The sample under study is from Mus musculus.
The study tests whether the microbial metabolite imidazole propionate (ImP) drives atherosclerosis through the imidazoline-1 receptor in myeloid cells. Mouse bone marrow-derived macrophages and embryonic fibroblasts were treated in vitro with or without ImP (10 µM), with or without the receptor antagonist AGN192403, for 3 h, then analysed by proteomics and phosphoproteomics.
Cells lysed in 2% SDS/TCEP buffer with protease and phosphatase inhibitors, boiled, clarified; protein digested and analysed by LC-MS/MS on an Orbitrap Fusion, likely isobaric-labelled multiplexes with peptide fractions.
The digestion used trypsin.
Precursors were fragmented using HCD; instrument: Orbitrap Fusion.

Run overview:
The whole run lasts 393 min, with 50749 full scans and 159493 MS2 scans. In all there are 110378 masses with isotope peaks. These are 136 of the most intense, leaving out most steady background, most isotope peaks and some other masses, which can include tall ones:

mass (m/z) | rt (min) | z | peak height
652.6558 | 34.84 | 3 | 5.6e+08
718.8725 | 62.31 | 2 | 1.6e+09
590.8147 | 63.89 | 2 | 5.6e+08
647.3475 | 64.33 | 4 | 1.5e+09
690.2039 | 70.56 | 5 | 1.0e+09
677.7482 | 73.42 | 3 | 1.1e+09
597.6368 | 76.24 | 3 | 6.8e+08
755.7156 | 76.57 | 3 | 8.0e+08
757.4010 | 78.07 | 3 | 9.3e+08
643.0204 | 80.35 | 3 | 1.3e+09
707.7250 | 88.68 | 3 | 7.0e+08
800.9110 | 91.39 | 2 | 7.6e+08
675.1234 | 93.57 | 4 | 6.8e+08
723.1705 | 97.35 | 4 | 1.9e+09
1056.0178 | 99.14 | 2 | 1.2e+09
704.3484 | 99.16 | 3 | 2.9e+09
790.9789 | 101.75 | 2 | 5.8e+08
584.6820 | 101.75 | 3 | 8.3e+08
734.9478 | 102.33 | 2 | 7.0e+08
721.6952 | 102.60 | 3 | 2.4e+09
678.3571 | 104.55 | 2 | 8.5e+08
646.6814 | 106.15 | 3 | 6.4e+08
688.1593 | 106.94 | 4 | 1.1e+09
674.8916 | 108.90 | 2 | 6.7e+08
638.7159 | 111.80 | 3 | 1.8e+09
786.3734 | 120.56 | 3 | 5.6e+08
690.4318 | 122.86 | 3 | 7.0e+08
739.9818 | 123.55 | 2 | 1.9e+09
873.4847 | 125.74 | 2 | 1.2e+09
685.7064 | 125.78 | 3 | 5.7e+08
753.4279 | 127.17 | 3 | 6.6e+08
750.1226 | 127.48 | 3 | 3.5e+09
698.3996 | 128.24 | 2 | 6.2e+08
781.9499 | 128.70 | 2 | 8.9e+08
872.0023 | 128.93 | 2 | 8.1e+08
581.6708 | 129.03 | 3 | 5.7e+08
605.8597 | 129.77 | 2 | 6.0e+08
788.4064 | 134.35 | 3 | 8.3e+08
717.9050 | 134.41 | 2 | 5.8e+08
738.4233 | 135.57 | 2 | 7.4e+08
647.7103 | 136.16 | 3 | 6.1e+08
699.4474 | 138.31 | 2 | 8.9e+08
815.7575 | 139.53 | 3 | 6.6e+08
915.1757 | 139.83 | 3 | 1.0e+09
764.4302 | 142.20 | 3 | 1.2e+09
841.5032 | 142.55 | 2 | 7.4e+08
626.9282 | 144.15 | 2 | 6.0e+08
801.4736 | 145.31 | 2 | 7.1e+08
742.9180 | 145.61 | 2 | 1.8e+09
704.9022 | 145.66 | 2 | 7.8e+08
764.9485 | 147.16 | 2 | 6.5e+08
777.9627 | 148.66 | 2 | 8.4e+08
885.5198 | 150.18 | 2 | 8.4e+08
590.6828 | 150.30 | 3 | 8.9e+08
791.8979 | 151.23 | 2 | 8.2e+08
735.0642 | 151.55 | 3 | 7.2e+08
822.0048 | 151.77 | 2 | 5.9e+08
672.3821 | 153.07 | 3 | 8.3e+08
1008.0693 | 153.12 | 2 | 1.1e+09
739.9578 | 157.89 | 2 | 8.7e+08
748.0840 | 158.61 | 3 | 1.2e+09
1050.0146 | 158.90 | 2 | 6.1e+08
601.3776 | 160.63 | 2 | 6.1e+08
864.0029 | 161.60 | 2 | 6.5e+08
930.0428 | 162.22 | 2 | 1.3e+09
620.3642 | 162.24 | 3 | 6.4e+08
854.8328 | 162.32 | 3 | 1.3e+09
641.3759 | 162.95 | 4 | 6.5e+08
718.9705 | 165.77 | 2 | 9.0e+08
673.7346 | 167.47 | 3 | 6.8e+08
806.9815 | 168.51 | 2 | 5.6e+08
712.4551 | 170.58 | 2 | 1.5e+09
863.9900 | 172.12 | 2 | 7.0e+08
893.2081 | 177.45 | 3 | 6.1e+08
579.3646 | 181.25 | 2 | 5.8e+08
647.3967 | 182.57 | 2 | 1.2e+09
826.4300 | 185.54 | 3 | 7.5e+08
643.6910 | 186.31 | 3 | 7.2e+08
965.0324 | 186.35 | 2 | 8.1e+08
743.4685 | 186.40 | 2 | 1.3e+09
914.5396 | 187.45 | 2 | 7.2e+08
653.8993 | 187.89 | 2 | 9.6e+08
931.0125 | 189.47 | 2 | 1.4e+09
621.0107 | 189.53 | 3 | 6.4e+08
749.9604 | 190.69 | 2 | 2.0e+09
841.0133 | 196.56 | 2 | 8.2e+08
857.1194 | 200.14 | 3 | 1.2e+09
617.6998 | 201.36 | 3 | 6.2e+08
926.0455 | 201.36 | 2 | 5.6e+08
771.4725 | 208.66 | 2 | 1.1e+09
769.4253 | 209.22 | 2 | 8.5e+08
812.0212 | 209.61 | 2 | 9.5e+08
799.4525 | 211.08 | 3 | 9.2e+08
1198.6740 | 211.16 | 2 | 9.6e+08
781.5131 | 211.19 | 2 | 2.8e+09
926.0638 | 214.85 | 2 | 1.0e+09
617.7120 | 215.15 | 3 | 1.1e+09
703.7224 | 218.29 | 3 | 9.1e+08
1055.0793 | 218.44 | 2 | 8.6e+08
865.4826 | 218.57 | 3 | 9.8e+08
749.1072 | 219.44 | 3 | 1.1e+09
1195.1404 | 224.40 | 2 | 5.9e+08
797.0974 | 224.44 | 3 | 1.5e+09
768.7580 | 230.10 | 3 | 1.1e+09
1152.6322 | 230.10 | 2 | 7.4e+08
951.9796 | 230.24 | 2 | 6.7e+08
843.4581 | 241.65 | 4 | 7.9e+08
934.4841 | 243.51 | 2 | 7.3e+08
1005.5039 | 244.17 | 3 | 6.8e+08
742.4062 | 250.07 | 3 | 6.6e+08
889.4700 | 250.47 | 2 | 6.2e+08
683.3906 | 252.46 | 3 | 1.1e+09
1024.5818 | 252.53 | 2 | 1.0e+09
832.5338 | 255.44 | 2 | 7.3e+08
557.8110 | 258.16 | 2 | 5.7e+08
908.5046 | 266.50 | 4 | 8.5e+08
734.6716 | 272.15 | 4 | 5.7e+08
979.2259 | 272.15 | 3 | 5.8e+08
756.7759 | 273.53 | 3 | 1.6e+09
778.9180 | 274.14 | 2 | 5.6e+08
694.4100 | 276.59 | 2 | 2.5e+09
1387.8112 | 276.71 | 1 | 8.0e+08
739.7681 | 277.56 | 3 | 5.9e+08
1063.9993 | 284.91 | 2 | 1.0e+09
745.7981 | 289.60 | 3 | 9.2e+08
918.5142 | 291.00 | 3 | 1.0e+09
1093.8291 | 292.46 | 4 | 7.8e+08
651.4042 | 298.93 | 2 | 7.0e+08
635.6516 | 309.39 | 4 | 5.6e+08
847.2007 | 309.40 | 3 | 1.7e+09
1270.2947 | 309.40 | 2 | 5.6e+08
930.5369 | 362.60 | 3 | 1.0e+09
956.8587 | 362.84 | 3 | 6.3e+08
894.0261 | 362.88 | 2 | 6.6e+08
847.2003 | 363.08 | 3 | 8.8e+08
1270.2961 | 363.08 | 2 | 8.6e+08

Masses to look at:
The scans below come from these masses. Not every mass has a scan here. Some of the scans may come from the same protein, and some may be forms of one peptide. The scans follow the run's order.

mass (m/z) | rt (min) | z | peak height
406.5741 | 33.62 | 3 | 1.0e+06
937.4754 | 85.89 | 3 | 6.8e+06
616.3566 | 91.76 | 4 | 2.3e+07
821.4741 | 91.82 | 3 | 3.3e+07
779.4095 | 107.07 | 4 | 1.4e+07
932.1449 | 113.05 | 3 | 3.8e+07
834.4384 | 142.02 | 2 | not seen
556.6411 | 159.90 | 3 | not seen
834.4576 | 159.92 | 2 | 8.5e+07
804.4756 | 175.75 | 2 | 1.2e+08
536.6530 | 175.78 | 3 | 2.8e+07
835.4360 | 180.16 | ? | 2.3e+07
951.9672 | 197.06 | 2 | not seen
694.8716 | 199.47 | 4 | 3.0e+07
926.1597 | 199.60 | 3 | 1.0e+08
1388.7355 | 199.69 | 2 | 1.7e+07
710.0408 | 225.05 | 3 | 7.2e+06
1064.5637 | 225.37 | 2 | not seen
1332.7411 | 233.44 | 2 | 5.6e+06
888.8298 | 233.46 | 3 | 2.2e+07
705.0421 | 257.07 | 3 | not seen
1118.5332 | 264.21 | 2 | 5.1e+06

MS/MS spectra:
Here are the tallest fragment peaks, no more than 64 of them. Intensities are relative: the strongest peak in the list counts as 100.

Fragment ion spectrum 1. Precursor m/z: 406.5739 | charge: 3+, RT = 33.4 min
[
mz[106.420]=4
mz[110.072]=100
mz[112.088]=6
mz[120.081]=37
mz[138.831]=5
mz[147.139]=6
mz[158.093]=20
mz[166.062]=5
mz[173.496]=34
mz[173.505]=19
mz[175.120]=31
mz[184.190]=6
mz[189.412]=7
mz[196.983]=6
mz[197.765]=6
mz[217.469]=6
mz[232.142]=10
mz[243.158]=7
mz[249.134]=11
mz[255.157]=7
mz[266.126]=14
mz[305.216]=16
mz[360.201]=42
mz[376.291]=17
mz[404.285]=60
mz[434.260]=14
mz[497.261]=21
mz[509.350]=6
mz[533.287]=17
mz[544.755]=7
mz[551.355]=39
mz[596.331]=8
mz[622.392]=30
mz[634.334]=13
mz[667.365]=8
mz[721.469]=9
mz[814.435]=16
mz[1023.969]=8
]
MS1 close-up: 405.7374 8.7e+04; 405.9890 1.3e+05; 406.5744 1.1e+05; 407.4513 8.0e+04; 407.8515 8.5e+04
Best match: (tmtpro)-VFAVHQGR
Conf.: 0.99
Fragment annotation:
175.120 → y(1)
232.142 → y(2)
360.201 → y(3)
497.261 → y(4)
249.134 → y(4)(2+)
596.331 → y(5)
667.365 → y(6)
814.435 → y(7)
404.285 → b(1)
551.355 → b(2)
622.392 → b(3)
158.093 → y(1)-NH3
376.291 → a(1)
266.126 → int(HQ)
110.072 → imm H
112.088 → imm R-NH3
120.081 → imm F
305.216 → whole tag

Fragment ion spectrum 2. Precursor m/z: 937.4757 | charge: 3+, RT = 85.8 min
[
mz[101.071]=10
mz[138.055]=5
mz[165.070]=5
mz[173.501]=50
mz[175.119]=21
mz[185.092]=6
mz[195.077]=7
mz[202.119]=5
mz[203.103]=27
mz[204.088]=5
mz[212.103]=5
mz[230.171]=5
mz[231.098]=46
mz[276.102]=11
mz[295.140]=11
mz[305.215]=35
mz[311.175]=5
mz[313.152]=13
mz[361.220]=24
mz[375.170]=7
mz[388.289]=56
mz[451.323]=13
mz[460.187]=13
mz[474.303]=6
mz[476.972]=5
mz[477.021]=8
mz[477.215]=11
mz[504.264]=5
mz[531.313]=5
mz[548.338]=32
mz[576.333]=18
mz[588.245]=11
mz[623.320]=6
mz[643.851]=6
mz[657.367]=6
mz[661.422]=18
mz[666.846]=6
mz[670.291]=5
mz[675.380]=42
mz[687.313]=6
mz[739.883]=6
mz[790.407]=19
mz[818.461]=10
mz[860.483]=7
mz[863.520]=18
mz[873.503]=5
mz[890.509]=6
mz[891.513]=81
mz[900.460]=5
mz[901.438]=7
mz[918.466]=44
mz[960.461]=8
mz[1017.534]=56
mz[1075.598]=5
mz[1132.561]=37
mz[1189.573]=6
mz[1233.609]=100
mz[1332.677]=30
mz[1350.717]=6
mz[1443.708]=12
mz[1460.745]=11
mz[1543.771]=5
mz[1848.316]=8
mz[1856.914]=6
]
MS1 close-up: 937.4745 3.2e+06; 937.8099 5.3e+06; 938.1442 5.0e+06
Best match: TEIDK(tmtpro)PSQM(ox)QVTDVQDNSISVR
Conf.: 0.99
Fragment annotation:
175.119 → y(1)
361.220 → y(3)
474.303 → y(4)
675.380 → y(6)
790.407 → y(7)
918.466 → y(8)
1017.534 → y(9)
1132.561 → y(10)
1233.609 → y(11)
1332.677 → y(12)
666.846 → y(12)(2+)
1460.745 → y(13)
960.461 → y(17)(2+)
231.098 → b(2)
891.513 → b(5)
1075.598 → b(7)
739.883 → b(10)(2+)
657.367 → y(6)-H2O
900.460 → y(8)-H2O
901.438 → y(8)-NH3
1443.708 → y(13)-NH3
1543.771 → y(14)-CH4SO
873.503 → b(5)-H2O
203.103 → a(2)
863.520 → a(5)
185.092 → int(PS)
276.102 → int(QM(ox))
295.140 → int(PSQ-H2O)
313.152 → int(PSQ)
375.170 → int(M(ox)QV)
460.187 → int(PSQM(ox))
548.338 → int(DK(tmtpro))
588.245 → int(PSQM(ox)Q)
661.422 → int(IDK(tmtpro))
687.313 → int(PSQM(ox)QV)
101.071 → imm Q
305.215 → whole tag

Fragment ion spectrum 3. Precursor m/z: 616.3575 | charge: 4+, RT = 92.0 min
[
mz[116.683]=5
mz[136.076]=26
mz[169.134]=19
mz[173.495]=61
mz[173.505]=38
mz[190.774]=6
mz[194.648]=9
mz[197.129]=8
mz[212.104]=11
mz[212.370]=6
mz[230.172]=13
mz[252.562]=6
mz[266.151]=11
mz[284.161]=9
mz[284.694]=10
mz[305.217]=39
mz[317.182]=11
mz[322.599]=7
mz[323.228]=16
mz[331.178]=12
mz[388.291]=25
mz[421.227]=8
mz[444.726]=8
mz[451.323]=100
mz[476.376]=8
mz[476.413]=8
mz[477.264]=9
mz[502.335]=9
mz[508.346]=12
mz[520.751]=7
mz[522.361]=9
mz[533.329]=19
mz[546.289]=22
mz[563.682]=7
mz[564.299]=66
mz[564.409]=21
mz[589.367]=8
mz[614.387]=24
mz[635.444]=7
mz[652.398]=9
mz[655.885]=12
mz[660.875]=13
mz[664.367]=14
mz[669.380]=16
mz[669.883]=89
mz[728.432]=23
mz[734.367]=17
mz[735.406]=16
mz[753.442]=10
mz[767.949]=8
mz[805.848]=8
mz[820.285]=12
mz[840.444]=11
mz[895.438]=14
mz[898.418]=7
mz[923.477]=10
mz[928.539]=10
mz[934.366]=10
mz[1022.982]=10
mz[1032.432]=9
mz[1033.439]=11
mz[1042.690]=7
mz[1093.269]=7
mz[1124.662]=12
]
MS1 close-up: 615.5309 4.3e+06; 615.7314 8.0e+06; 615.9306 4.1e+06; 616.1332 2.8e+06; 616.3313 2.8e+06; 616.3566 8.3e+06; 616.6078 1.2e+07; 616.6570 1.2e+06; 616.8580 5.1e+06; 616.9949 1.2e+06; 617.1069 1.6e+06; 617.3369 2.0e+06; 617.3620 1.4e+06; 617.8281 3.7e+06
Best match: (tmtpro)-GDSPASSK(tmtpro)PVSINYK(tmtpro)
Conf.: 0.99
Fragment annotation:
451.323 → y(1)
614.387 → y(2)
728.432 → y(3)
1124.662 → y(7)
477.264 → b(2)
564.299 → b(3)
669.883 → b(8)(2+)
767.949 → b(10)(2+)
546.289 → b(3)-H2O
660.875 → b(8)-H2O(2+)
266.151 → int(PVS-H2O)
284.161 → int(PVS)
136.076 → imm Y
305.217 → whole tag

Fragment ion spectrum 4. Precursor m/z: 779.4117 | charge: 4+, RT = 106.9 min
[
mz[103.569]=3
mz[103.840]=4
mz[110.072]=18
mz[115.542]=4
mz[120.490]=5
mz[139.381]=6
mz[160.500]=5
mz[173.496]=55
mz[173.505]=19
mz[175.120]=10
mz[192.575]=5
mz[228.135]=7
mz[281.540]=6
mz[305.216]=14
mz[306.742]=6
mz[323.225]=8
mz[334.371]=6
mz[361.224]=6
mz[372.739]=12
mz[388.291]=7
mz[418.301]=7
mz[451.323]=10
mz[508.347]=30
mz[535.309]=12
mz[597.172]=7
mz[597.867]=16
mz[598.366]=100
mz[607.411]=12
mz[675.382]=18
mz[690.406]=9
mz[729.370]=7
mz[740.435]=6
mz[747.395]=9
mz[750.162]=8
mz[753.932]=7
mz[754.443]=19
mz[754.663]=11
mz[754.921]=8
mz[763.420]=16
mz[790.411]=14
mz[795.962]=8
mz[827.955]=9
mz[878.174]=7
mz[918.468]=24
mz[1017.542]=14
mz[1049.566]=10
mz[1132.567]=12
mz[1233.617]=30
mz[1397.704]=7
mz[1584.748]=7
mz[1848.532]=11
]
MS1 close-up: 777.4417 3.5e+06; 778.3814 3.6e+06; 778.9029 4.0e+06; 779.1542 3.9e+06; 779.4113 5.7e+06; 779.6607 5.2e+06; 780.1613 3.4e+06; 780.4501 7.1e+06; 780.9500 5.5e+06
Compared with scan 2, this peptide measures about 304.21 Da heavier. Recurring here: scan 2's y(1), y(3), y(6), y(7), y(8), y(9), y(10) and y(11). Moved by the same mass: scan 2's b(2) to 535.309.
Best match: (tmtpro)-TEIDK(tmtpro)PSQM(ox)QVTDVQDNSISVR
Conf.: 0.99
Fragment annotation:
175.120 → y(1)
361.224 → y(3)
675.382 → y(6)
790.411 → y(7)
918.468 → y(8)
1017.542 → y(9)
1132.567 → y(10)
1233.617 → y(11)
535.309 → b(2)
763.420 → b(4)
598.366 → b(5)(2+)
690.406 → b(7)(2+)
754.443 → b(8)(2+)
827.955 → b(9)(2+)
1049.566 → b(13)(2+)
228.135 → int(QV)
305.216 → whole tag

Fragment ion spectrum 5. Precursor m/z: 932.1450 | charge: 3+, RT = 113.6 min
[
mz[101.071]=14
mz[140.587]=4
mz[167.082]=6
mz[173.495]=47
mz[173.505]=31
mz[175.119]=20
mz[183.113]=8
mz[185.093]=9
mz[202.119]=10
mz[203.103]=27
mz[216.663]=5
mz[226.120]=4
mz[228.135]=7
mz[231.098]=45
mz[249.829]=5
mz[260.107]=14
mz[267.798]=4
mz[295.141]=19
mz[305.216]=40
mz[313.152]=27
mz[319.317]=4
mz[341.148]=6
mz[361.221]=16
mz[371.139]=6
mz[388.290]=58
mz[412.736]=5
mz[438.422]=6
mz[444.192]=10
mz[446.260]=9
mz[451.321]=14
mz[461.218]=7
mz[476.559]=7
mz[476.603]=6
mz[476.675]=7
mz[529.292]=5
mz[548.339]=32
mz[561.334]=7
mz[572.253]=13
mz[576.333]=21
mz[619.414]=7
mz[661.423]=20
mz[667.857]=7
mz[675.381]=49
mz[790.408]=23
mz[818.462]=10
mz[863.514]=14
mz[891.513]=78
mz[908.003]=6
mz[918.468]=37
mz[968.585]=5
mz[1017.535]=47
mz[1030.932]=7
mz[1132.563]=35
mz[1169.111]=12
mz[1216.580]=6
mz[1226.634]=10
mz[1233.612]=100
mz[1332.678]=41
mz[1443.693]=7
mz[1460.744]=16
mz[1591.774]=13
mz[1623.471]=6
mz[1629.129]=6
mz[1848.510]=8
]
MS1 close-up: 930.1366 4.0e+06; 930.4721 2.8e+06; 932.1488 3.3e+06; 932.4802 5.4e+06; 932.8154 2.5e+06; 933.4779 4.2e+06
Against scan 2, this peptide measures about 15.99 Da lighter. Shared peaks include that scan's y(6), y(7), y(8), y(9), y(10), y(11), y(12) and y(13).
Best match: TEIDK(tmtpro)PSQMQVTDVQDNSISVR
Conf.: 0.99
Fragment annotation:
175.119 → y(1)
361.221 → y(3)
561.334 → y(5)
675.381 → y(6)
790.408 → y(7)
918.468 → y(8)
1017.535 → y(9)
1132.563 → y(10)
1233.612 → y(11)
1332.678 → y(12)
1460.744 → y(13)
1591.774 → y(14)
231.098 → b(2)
891.513 → b(5)
446.260 → b(5)(2+)
667.857 → b(9)(2+)
1216.580 → y(11)-NH3
203.103 → a(2)
863.514 → a(5)
167.082 → int(PS-H2O)
185.093 → int(PS)
228.135 → int(QV)
260.107 → int(QM)
295.141 → int(PSQ-H2O)
313.152 → int(PSQ)
444.192 → int(PSQM)
548.339 → int(DK(tmtpro))
572.253 → int(PSQMQ)
661.423 → int(IDK(tmtpro))
101.071 → imm Q
305.216 → whole tag

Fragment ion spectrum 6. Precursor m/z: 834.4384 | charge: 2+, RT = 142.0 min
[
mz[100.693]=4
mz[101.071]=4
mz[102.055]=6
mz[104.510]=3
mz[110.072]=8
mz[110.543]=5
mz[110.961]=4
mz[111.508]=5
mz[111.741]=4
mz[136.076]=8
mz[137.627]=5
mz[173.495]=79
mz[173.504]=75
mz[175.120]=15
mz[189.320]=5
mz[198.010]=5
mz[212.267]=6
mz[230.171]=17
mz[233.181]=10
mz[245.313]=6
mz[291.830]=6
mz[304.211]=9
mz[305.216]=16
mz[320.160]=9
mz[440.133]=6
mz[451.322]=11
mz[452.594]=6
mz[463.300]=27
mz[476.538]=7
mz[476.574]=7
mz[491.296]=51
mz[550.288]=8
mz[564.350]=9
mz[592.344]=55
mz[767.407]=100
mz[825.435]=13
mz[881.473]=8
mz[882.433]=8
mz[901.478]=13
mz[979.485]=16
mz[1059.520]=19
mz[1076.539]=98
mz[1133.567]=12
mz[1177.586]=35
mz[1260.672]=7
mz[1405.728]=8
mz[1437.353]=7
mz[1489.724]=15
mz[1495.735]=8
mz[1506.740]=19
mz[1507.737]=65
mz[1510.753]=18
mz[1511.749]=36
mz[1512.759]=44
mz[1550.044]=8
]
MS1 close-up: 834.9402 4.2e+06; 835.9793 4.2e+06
Best match: (tmtpro)-WTPPDSVVSGYR
Conf.: 0.99
Fragment annotation:
175.120 → y(1)
767.407 → y(7)
882.433 → y(8)
979.485 → y(9)
1076.539 → y(10)
1177.586 → y(11)
491.296 → b(1)
592.344 → b(2)
901.478 → b(5)
1059.520 → y(10)-NH3
463.300 → a(1)
564.350 → a(2)
825.435 → precursor-H2O(2+)
136.076 → imm Y
305.216 → whole tag

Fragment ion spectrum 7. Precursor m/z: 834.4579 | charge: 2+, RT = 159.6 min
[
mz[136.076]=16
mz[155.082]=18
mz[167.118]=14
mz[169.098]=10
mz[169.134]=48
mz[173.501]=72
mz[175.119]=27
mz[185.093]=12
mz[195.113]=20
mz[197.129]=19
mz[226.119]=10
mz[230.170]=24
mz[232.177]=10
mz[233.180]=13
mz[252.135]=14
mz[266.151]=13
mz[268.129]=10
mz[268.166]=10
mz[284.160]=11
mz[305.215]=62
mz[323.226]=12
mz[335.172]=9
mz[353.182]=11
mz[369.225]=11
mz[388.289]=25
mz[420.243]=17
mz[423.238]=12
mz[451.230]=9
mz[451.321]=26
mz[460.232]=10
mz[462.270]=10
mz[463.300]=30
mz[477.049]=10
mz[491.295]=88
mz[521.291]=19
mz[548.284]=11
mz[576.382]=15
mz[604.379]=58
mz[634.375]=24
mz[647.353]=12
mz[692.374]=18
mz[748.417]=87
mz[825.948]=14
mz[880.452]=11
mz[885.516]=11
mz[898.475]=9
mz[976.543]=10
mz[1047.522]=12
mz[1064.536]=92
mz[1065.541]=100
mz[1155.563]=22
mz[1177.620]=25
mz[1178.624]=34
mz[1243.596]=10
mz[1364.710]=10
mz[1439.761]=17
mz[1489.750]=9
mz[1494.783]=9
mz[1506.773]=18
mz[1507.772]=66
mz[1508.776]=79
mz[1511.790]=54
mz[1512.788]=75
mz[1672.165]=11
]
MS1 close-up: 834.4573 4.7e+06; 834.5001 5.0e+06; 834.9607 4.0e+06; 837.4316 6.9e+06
Best match: (tmtpro)-WLPSTSPVTGYR
Conf.: 0.90
Fragment annotation:
175.119 → y(1)
692.374 → y(6)
880.452 → y(8)
1064.536 → y(10)
1177.620 → y(11)
491.295 → b(1)
604.379 → b(2)
976.543 → b(6)
463.300 → a(1)
576.382 → a(2)
825.948 → precursor-NH3(2+)
266.151 → int(SPV-H2O)
284.160 → int(SPV)
136.076 → imm Y
305.215 → whole tag
1065.541 → y(10) iso1
1178.624 → y(11) iso1

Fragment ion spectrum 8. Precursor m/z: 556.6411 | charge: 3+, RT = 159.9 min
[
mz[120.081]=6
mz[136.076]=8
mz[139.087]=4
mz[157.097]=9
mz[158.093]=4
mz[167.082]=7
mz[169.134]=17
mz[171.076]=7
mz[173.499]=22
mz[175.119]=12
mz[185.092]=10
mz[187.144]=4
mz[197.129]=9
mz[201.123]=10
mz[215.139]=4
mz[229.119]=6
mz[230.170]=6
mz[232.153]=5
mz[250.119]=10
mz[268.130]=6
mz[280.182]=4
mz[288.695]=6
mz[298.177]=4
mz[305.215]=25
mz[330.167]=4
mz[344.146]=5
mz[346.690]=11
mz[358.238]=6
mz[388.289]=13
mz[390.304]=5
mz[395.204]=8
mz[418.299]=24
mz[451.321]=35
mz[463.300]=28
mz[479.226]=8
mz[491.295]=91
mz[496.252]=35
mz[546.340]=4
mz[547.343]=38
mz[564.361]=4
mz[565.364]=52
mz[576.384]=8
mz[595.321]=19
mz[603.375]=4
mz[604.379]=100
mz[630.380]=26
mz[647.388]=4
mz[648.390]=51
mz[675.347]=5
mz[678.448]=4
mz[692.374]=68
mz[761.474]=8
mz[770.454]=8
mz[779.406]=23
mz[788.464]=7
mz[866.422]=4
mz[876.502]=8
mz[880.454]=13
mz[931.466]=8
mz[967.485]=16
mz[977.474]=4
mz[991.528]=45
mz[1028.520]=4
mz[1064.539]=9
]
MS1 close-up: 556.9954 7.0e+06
Same neutral mass as scan 7, in a different charge state and at about the same time. The peaks in common include scan 7's b(1), b(2), y(1), y(6), y(8) and y(10).
Best match: (tmtpro)-WLPSTSPVTGYR
Conf.: 0.99
Fragment annotation:
175.119 → y(1)
395.204 → y(3)
496.252 → y(4)
595.321 → y(5)
692.374 → y(6)
346.690 → y(6)(2+)
779.406 → y(7)
880.454 → y(8)
967.485 → y(9)
1064.539 → y(10)
491.295 → b(1)
604.379 → b(2)
788.464 → b(4)
158.093 → y(1)-NH3
479.226 → y(4)-NH3
675.347 → y(6)-NH3
770.454 → b(4)-H2O
463.300 → a(1)
576.384 → a(2)
157.097 → int(PS-CO)
167.082 → int(PS-H2O)
169.134 → int(PV-CO)
185.092 → int(PS)
197.129 → int(PV)
201.123 → int(VT)
298.177 → int(LPS)
136.076 → imm Y
305.215 → whole tag

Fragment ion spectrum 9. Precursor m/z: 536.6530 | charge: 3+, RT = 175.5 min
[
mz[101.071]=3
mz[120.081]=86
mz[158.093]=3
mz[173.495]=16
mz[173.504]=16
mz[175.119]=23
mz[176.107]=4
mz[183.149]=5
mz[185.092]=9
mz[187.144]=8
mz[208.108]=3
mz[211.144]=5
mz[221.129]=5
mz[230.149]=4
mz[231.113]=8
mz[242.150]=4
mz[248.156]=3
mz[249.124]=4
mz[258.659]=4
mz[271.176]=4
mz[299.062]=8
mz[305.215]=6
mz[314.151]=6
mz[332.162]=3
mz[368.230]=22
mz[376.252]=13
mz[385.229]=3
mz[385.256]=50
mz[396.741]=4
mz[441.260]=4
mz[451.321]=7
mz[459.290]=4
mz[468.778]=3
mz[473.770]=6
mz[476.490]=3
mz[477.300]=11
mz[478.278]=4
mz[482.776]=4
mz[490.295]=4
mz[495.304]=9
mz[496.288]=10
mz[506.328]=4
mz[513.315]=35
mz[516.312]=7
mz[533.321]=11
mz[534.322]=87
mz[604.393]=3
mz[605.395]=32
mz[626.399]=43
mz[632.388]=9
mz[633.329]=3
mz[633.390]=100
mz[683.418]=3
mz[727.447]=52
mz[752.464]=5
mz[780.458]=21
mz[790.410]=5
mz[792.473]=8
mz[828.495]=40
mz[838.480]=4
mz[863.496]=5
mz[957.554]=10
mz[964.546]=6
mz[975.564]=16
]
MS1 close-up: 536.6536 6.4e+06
Best match: (tmtpro)-ATGVFTTLQPLR
Conf.: 0.99
Fragment annotation:
175.119 → y(1)
385.256 → y(3)
513.315 → y(4)
626.399 → y(5)
727.447 → y(6)
828.495 → y(7)
975.564 → y(8)
376.252 → b(1)
477.300 → b(2)
534.322 → b(3)
633.390 → b(4)
780.458 → b(5)
158.093 → y(1)-NH3
271.176 → y(2)-NH3
368.230 → y(3)-NH3
495.304 → y(4)-H2O
496.288 → y(4)-NH3
957.554 → y(8)-H2O
459.290 → b(2)-H2O
516.312 → b(3)-H2O
863.496 → b(6)-H2O
964.546 → b(7)-H2O
506.328 → a(3)
605.395 → a(4)
752.464 → a(5)
183.149 → int(PL-CO)
211.144 → int(PL)
221.129 → int(FT-CO)
231.113 → int(FT-H2O)
242.150 → int(LQ)
249.124 → int(FT)
101.071 → imm Q
120.081 → imm F
305.215 → whole tag

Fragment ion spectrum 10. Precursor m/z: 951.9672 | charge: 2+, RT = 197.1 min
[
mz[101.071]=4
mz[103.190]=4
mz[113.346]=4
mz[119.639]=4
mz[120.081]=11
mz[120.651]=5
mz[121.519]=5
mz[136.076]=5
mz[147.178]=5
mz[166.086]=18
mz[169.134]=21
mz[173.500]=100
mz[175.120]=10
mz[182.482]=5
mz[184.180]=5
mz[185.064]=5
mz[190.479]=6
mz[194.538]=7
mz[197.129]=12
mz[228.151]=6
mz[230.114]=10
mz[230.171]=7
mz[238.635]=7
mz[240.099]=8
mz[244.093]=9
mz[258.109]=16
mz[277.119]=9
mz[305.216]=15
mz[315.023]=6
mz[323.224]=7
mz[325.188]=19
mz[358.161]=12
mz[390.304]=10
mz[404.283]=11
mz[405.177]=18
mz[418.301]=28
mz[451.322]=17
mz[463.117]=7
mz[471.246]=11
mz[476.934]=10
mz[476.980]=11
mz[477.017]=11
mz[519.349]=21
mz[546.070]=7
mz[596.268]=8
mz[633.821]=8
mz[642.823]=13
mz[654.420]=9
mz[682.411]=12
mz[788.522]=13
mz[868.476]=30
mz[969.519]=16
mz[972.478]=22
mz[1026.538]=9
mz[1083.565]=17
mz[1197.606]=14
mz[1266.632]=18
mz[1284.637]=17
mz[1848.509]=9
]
Best match: (tmtpro)-ITYGETGGNSPVQEF
Conf.: 0.90
Fragment annotation:
166.086 → y(1)
418.301 → b(1)
519.349 → b(2)
682.411 → b(3)
868.476 → b(5)
969.519 → b(6)
1026.538 → b(7)
1083.565 → b(8)
1197.606 → b(9)
1284.637 → b(10)
277.119 → y(2)-H2O
405.177 → y(3)-H2O
1266.632 → b(10)-H2O
390.304 → a(1)
654.420 → a(3)
325.188 → int(PVQ)
101.071 → imm Q
120.081 → imm F
136.076 → imm Y
305.216 → whole tag

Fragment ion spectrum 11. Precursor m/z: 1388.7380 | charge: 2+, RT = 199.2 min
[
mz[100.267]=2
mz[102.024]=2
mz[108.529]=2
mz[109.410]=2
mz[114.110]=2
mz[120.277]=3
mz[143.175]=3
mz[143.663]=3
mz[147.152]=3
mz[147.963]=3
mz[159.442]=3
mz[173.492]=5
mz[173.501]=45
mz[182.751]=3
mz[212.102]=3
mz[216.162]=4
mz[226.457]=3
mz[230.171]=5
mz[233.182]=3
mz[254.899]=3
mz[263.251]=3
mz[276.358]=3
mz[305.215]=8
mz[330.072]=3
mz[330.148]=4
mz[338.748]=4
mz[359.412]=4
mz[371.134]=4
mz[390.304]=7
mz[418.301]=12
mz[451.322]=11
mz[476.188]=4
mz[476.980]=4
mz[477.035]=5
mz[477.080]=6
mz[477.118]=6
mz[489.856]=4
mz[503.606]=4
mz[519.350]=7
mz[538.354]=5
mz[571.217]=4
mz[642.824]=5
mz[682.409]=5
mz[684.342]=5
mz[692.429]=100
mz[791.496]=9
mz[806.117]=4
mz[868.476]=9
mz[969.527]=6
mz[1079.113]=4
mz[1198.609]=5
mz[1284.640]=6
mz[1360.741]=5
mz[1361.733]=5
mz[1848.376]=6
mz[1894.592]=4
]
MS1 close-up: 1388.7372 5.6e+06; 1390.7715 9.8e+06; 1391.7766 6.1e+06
Relative to scan 10, the neutral mass is about 873.54 Da heavier. Shared peaks include that scan's b(1), b(2), b(3), b(5), b(6) and b(10).
Best match: (tmtpro)-ITYGETGGNSPVQEFTVPGSK(tmtpro)
Conf.: 0.99
Fragment annotation:
451.322 → y(1)
538.354 → y(2)
692.429 → y(4)
791.496 → y(5)
418.301 → b(1)
519.350 → b(2)
682.409 → b(3)
868.476 → b(5)
969.527 → b(6)
1284.640 → b(10)
390.304 → a(1)
305.215 → whole tag

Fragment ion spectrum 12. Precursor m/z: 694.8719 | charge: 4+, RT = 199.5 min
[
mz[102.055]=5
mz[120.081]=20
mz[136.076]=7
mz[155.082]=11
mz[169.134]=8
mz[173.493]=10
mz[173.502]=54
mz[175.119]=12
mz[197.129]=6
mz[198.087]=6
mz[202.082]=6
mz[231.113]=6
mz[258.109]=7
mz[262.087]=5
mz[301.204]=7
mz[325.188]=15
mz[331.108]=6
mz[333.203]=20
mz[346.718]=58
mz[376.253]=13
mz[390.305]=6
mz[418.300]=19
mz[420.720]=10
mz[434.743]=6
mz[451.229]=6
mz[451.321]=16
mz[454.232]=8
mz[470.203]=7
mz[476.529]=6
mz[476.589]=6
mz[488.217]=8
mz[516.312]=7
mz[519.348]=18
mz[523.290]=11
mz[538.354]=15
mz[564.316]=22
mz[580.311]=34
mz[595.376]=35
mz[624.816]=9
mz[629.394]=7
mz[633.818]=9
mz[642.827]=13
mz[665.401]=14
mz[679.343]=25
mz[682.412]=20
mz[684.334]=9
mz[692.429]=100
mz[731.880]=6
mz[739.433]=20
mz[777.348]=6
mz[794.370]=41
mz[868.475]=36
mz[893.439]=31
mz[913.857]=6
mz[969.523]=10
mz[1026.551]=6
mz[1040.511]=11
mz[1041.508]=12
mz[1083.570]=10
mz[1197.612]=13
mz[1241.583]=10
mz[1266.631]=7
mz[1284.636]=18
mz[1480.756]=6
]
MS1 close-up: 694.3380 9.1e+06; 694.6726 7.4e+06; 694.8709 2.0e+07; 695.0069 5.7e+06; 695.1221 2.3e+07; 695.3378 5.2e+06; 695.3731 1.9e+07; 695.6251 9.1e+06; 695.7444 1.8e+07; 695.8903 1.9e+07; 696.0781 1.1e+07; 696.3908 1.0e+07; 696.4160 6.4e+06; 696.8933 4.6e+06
Same neutral mass as scan 11, in a different charge state and at about the same time. Shared peaks include that scan's b(2), b(3), b(5), b(6), b(10), y(1), y(2) and y(4).
Best match: (tmtpro)-ITYGETGGNSPVQEFTVPGSK(tmtpro)
Conf.: 0.99
Fragment annotation:
451.321 → y(1)
538.354 → y(2)
595.376 → y(3)
692.429 → y(4)
346.718 → y(4)(2+)
418.300 → b(1)
519.348 → b(2)
682.412 → b(3)
739.433 → b(4)
868.475 → b(5)
969.523 → b(6)
1026.551 → b(7)
1083.570 → b(8)
1197.612 → b(9)
1284.636 → b(10)
1480.756 → b(12)
1266.631 → b(10)-H2O
390.305 → a(1)
155.082 → int(PG)
169.134 → int(PV-CO)
197.129 → int(PV)
202.082 → int(NS)
258.109 → int(QE)
325.188 → int(PVQ)
454.232 → int(PVQE)
102.055 → imm E
120.081 → imm F
136.076 → imm Y

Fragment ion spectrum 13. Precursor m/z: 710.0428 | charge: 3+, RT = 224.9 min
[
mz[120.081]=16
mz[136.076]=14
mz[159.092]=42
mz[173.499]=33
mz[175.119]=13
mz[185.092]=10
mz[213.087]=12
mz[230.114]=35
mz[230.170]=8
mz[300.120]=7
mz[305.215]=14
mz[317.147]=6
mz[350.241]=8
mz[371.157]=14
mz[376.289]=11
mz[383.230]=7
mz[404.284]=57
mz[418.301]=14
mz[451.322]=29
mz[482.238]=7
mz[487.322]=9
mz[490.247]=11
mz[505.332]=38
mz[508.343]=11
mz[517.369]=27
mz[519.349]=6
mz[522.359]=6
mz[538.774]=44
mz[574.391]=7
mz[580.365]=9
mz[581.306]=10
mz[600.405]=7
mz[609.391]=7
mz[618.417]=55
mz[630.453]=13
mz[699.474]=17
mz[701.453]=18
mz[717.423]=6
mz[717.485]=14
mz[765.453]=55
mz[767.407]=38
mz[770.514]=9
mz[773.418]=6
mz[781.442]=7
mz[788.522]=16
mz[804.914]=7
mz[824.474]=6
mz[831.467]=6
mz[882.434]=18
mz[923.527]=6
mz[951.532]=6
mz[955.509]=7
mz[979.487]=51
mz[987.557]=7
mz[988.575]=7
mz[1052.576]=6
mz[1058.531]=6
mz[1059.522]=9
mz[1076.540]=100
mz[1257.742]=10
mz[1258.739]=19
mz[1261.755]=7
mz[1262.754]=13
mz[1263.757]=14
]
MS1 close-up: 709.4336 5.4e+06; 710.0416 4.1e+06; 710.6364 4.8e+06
Relative to scan 6, this peptide measures about 460.24 Da heavier. The peaks in common include scan 6's y(1), y(7), y(8), y(9) and y(10). Shifted by that mass: scan 6's b(1) to 951.532 (b(5) here), b(2) to 1052.576 (b(6) here).
Best match: (tmtpro)-VTIM(ox)WTPPDSVVSGYR
Conf.: 0.99
Fragment annotation:
175.119 → y(1)
482.238 → y(4)
581.306 → y(5)
767.407 → y(7)
882.434 → y(8)
979.487 → y(9)
490.247 → y(9)(2+)
1076.540 → y(10)
538.774 → y(10)(2+)
404.284 → b(1)
505.332 → b(2)
618.417 → b(3)
765.453 → b(4)
951.532 → b(5)
1052.576 → b(6)
1058.531 → y(10)-H2O
1059.522 → y(10)-NH3
487.322 → b(2)-H2O
600.405 → b(3)-H2O
701.453 → b(4)-CH4SO
988.575 → b(6)-CH4SO
376.289 → a(1)
185.092 → int(PD-CO)
213.087 → int(PD)
300.120 → int(PDS)
136.076 → imm Y
159.092 → imm W
305.215 → whole tag

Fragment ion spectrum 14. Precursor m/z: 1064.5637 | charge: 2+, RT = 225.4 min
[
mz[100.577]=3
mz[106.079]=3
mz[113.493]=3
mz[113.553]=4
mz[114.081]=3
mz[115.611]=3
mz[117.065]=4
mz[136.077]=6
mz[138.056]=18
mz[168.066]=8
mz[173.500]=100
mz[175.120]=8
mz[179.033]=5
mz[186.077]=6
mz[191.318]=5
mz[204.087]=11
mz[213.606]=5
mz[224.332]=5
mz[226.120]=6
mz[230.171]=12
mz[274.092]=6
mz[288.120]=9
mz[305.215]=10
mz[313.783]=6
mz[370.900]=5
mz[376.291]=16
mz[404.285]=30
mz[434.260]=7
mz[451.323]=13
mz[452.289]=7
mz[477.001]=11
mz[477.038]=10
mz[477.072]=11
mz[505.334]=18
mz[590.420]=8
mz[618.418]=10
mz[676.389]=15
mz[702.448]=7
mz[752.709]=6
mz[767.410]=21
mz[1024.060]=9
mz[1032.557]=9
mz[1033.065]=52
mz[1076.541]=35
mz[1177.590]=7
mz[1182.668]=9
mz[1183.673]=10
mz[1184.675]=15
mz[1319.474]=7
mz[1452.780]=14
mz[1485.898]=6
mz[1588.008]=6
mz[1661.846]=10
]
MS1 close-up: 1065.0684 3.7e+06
Same neutral mass as scan 13, in a different charge state. Recurring here: that scan's b(1), b(2), b(3), y(1), y(7) and y(10).
Best match: (tmtpro)-VTIM(ox)WTPPDSVVSGYR
Conf.: 0.90
Fragment annotation:
175.120 → y(1)
767.410 → y(7)
1076.541 → y(10)
1177.590 → y(11)
404.285 → b(1)
505.334 → b(2)
618.418 → b(3)
376.291 → a(1)
590.420 → a(3)
1032.557 → precursor-CH4SO(2+)
136.077 → imm Y
305.215 → whole tag

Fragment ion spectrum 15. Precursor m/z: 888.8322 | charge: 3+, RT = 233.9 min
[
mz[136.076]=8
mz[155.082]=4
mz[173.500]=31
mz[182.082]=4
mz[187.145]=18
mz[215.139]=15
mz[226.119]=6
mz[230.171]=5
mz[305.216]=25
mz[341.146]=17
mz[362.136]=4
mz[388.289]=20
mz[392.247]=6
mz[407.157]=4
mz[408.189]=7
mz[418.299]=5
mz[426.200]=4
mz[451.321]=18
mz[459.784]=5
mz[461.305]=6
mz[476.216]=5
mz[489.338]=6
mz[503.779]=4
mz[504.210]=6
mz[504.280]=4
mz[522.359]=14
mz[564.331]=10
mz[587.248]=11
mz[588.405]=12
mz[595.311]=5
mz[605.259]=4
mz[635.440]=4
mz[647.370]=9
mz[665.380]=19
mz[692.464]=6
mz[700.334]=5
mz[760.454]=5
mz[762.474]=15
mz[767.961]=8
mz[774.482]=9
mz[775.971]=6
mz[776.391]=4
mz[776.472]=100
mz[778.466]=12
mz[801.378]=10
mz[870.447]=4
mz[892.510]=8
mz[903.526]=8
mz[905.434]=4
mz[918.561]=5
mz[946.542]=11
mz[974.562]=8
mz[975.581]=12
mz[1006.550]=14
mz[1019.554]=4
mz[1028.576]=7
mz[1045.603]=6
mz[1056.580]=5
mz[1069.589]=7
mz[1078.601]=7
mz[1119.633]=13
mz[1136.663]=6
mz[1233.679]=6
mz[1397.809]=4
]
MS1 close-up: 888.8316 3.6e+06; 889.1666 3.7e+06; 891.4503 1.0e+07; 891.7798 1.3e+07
Best match: (tmtpro)-STATINNIK(tmtpro)PGADYTITLY
Conf.: 0.99
Fragment annotation:
182.082 → y(1)
392.247 → b(1)
564.331 → b(3)
665.380 → b(4)
778.466 → b(5)
892.510 → b(6)
1006.550 → b(7)
1119.633 → b(8)
776.472 → b(9)(2+)
946.542 → b(13)(2+)
1078.601 → b(15)(2+)
647.370 → b(4)-H2O
760.454 → b(5)-H2O
767.961 → b(9)-NH3(2+)
1019.554 → b(14)-NH3(2+)
1069.589 → b(15)-H2O(2+)
1233.679 → b(18)-NH3(2+)
226.119 → int(PGA)
341.146 → int(PGAD)
407.157 → int(GADY)
504.210 → int(PGADY)
605.259 → int(PGADYT)
774.482 → int(NNIK(tmtpro))
136.076 → imm Y
305.216 → whole tag

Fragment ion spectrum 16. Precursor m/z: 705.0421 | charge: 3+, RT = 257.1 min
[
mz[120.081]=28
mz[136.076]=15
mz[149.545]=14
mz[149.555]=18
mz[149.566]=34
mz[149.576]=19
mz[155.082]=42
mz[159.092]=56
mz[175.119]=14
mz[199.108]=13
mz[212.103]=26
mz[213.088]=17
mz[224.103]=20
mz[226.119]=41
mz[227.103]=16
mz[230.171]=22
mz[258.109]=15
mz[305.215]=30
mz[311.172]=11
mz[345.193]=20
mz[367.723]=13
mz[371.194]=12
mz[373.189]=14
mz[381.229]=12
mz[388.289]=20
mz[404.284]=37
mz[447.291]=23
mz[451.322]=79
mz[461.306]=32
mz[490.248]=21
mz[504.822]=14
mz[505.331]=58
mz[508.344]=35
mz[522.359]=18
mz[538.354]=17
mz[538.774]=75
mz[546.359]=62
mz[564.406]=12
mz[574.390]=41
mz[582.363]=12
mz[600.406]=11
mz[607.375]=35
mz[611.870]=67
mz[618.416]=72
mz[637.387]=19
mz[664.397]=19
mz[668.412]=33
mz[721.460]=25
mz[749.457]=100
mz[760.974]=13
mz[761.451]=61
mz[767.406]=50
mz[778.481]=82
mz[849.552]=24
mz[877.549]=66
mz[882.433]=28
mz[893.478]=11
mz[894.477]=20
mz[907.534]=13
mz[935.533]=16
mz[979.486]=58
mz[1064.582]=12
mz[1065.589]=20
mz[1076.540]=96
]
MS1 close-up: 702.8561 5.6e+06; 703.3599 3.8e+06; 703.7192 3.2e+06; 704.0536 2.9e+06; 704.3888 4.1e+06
Best match: (tmtpro)-VTIMWTPPDSVVSGYR isolated at M+1
Conf.: 0.99
Fragment annotation:
175.119 → y(1)
767.406 → y(7)
882.433 → y(8)
979.486 → y(9)
490.248 → y(9)(2+)
1076.540 → y(10)
538.774 → y(10)(2+)
404.284 → b(1)
505.331 → b(2)
618.416 → b(3)
749.457 → b(4)
935.533 → b(5)
600.406 → b(3)-H2O
721.460 → a(4)
136.076 → imm Y
159.092 → imm W
305.215 → whole tag

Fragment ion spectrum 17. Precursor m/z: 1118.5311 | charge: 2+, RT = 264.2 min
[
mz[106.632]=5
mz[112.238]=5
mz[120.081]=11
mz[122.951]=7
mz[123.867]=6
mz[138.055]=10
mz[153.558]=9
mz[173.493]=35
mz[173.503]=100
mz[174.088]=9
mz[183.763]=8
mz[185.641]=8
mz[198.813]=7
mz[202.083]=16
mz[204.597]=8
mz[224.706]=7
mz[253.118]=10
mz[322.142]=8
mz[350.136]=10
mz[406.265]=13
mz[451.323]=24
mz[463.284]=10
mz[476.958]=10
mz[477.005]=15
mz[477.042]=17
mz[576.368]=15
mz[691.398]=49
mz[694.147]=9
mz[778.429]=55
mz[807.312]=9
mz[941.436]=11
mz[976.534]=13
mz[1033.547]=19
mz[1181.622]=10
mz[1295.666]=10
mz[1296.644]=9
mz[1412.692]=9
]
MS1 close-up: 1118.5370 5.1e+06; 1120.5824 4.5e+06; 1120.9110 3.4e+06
Best match: (tmtpro)-TGLDSPTGFDSSDITANSF
Conf.: 0.99
Fragment annotation:
253.118 → y(2)
941.436 → y(9)
406.265 → b(1)
463.284 → b(2)
576.368 → b(3)
691.398 → b(4)
778.429 → b(5)
976.534 → b(7)
1033.547 → b(8)
1295.666 → b(10)
350.136 → y(3)-NH3
120.081 → imm F

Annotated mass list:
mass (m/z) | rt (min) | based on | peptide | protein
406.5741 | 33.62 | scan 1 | (tmtpro)-VFAVHQGR | Fn1
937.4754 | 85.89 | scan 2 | TEIDK(tmtpro)PSQM(ox)QVTDVQDNSISVR | Fn1
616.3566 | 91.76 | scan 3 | (tmtpro)-GDSPASSK(tmtpro)PVSINYK(tmtpro) | Fn1
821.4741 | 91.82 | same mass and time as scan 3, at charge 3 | (tmtpro)-GDSPASSK(tmtpro)PVSINYK(tmtpro) | Fn1
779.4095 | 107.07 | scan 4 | (tmtpro)-TEIDK(tmtpro)PSQM(ox)QVTDVQDNSISVR | Fn1
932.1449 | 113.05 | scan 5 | TEIDK(tmtpro)PSQMQVTDVQDNSISVR | Fn1
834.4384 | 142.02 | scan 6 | (tmtpro)-WTPPDSVVSGYR | Fn1
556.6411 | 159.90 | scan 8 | (tmtpro)-WLPSTSPVTGYR | Fn1
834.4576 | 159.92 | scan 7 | (tmtpro)-WLPSTSPVTGYR | Fn1
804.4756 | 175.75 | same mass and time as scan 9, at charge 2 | (tmtpro)-ATGVFTTLQPLR | Fn1
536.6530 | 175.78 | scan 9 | (tmtpro)-ATGVFTTLQPLR | Fn1
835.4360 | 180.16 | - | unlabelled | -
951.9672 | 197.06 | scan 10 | (tmtpro)-ITYGETGGNSPVQEF | Fn1
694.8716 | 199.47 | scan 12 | (tmtpro)-ITYGETGGNSPVQEFTVPGSK(tmtpro) | Fn1
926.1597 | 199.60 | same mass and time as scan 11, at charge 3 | (tmtpro)-ITYGETGGNSPVQEFTVPGSK(tmtpro) | Fn1
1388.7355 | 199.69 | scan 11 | (tmtpro)-ITYGETGGNSPVQEFTVPGSK(tmtpro) | Fn1
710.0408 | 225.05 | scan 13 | (tmtpro)-VTIM(ox)WTPPDSVVSGYR | Fn1
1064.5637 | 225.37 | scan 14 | (tmtpro)-VTIM(ox)WTPPDSVVSGYR | Fn1
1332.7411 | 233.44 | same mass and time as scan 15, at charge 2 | (tmtpro)-STATINNIK(tmtpro)PGADYTITLY | Fn1
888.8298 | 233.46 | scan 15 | (tmtpro)-STATINNIK(tmtpro)PGADYTITLY | Fn1
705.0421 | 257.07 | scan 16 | (tmtpro)-VTIMWTPPDSVVSGYR isolated at M+1 | Fn1
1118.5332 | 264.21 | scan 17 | (tmtpro)-TGLDSPTGFDSSDITANSF | Fn1

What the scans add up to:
- Scans 1, 2, 3, 4, 5, 6, 7, 8, 9, 10, 11, 12, 13, 14, 15, 16 and 17: 11 peptides of Fibronectin (Fn1, P11276). These scans cover residues 922-937, 976-983, 1077-1088, 1446-1464, 1570-1609 and 1615-1663 of its 2477 residues.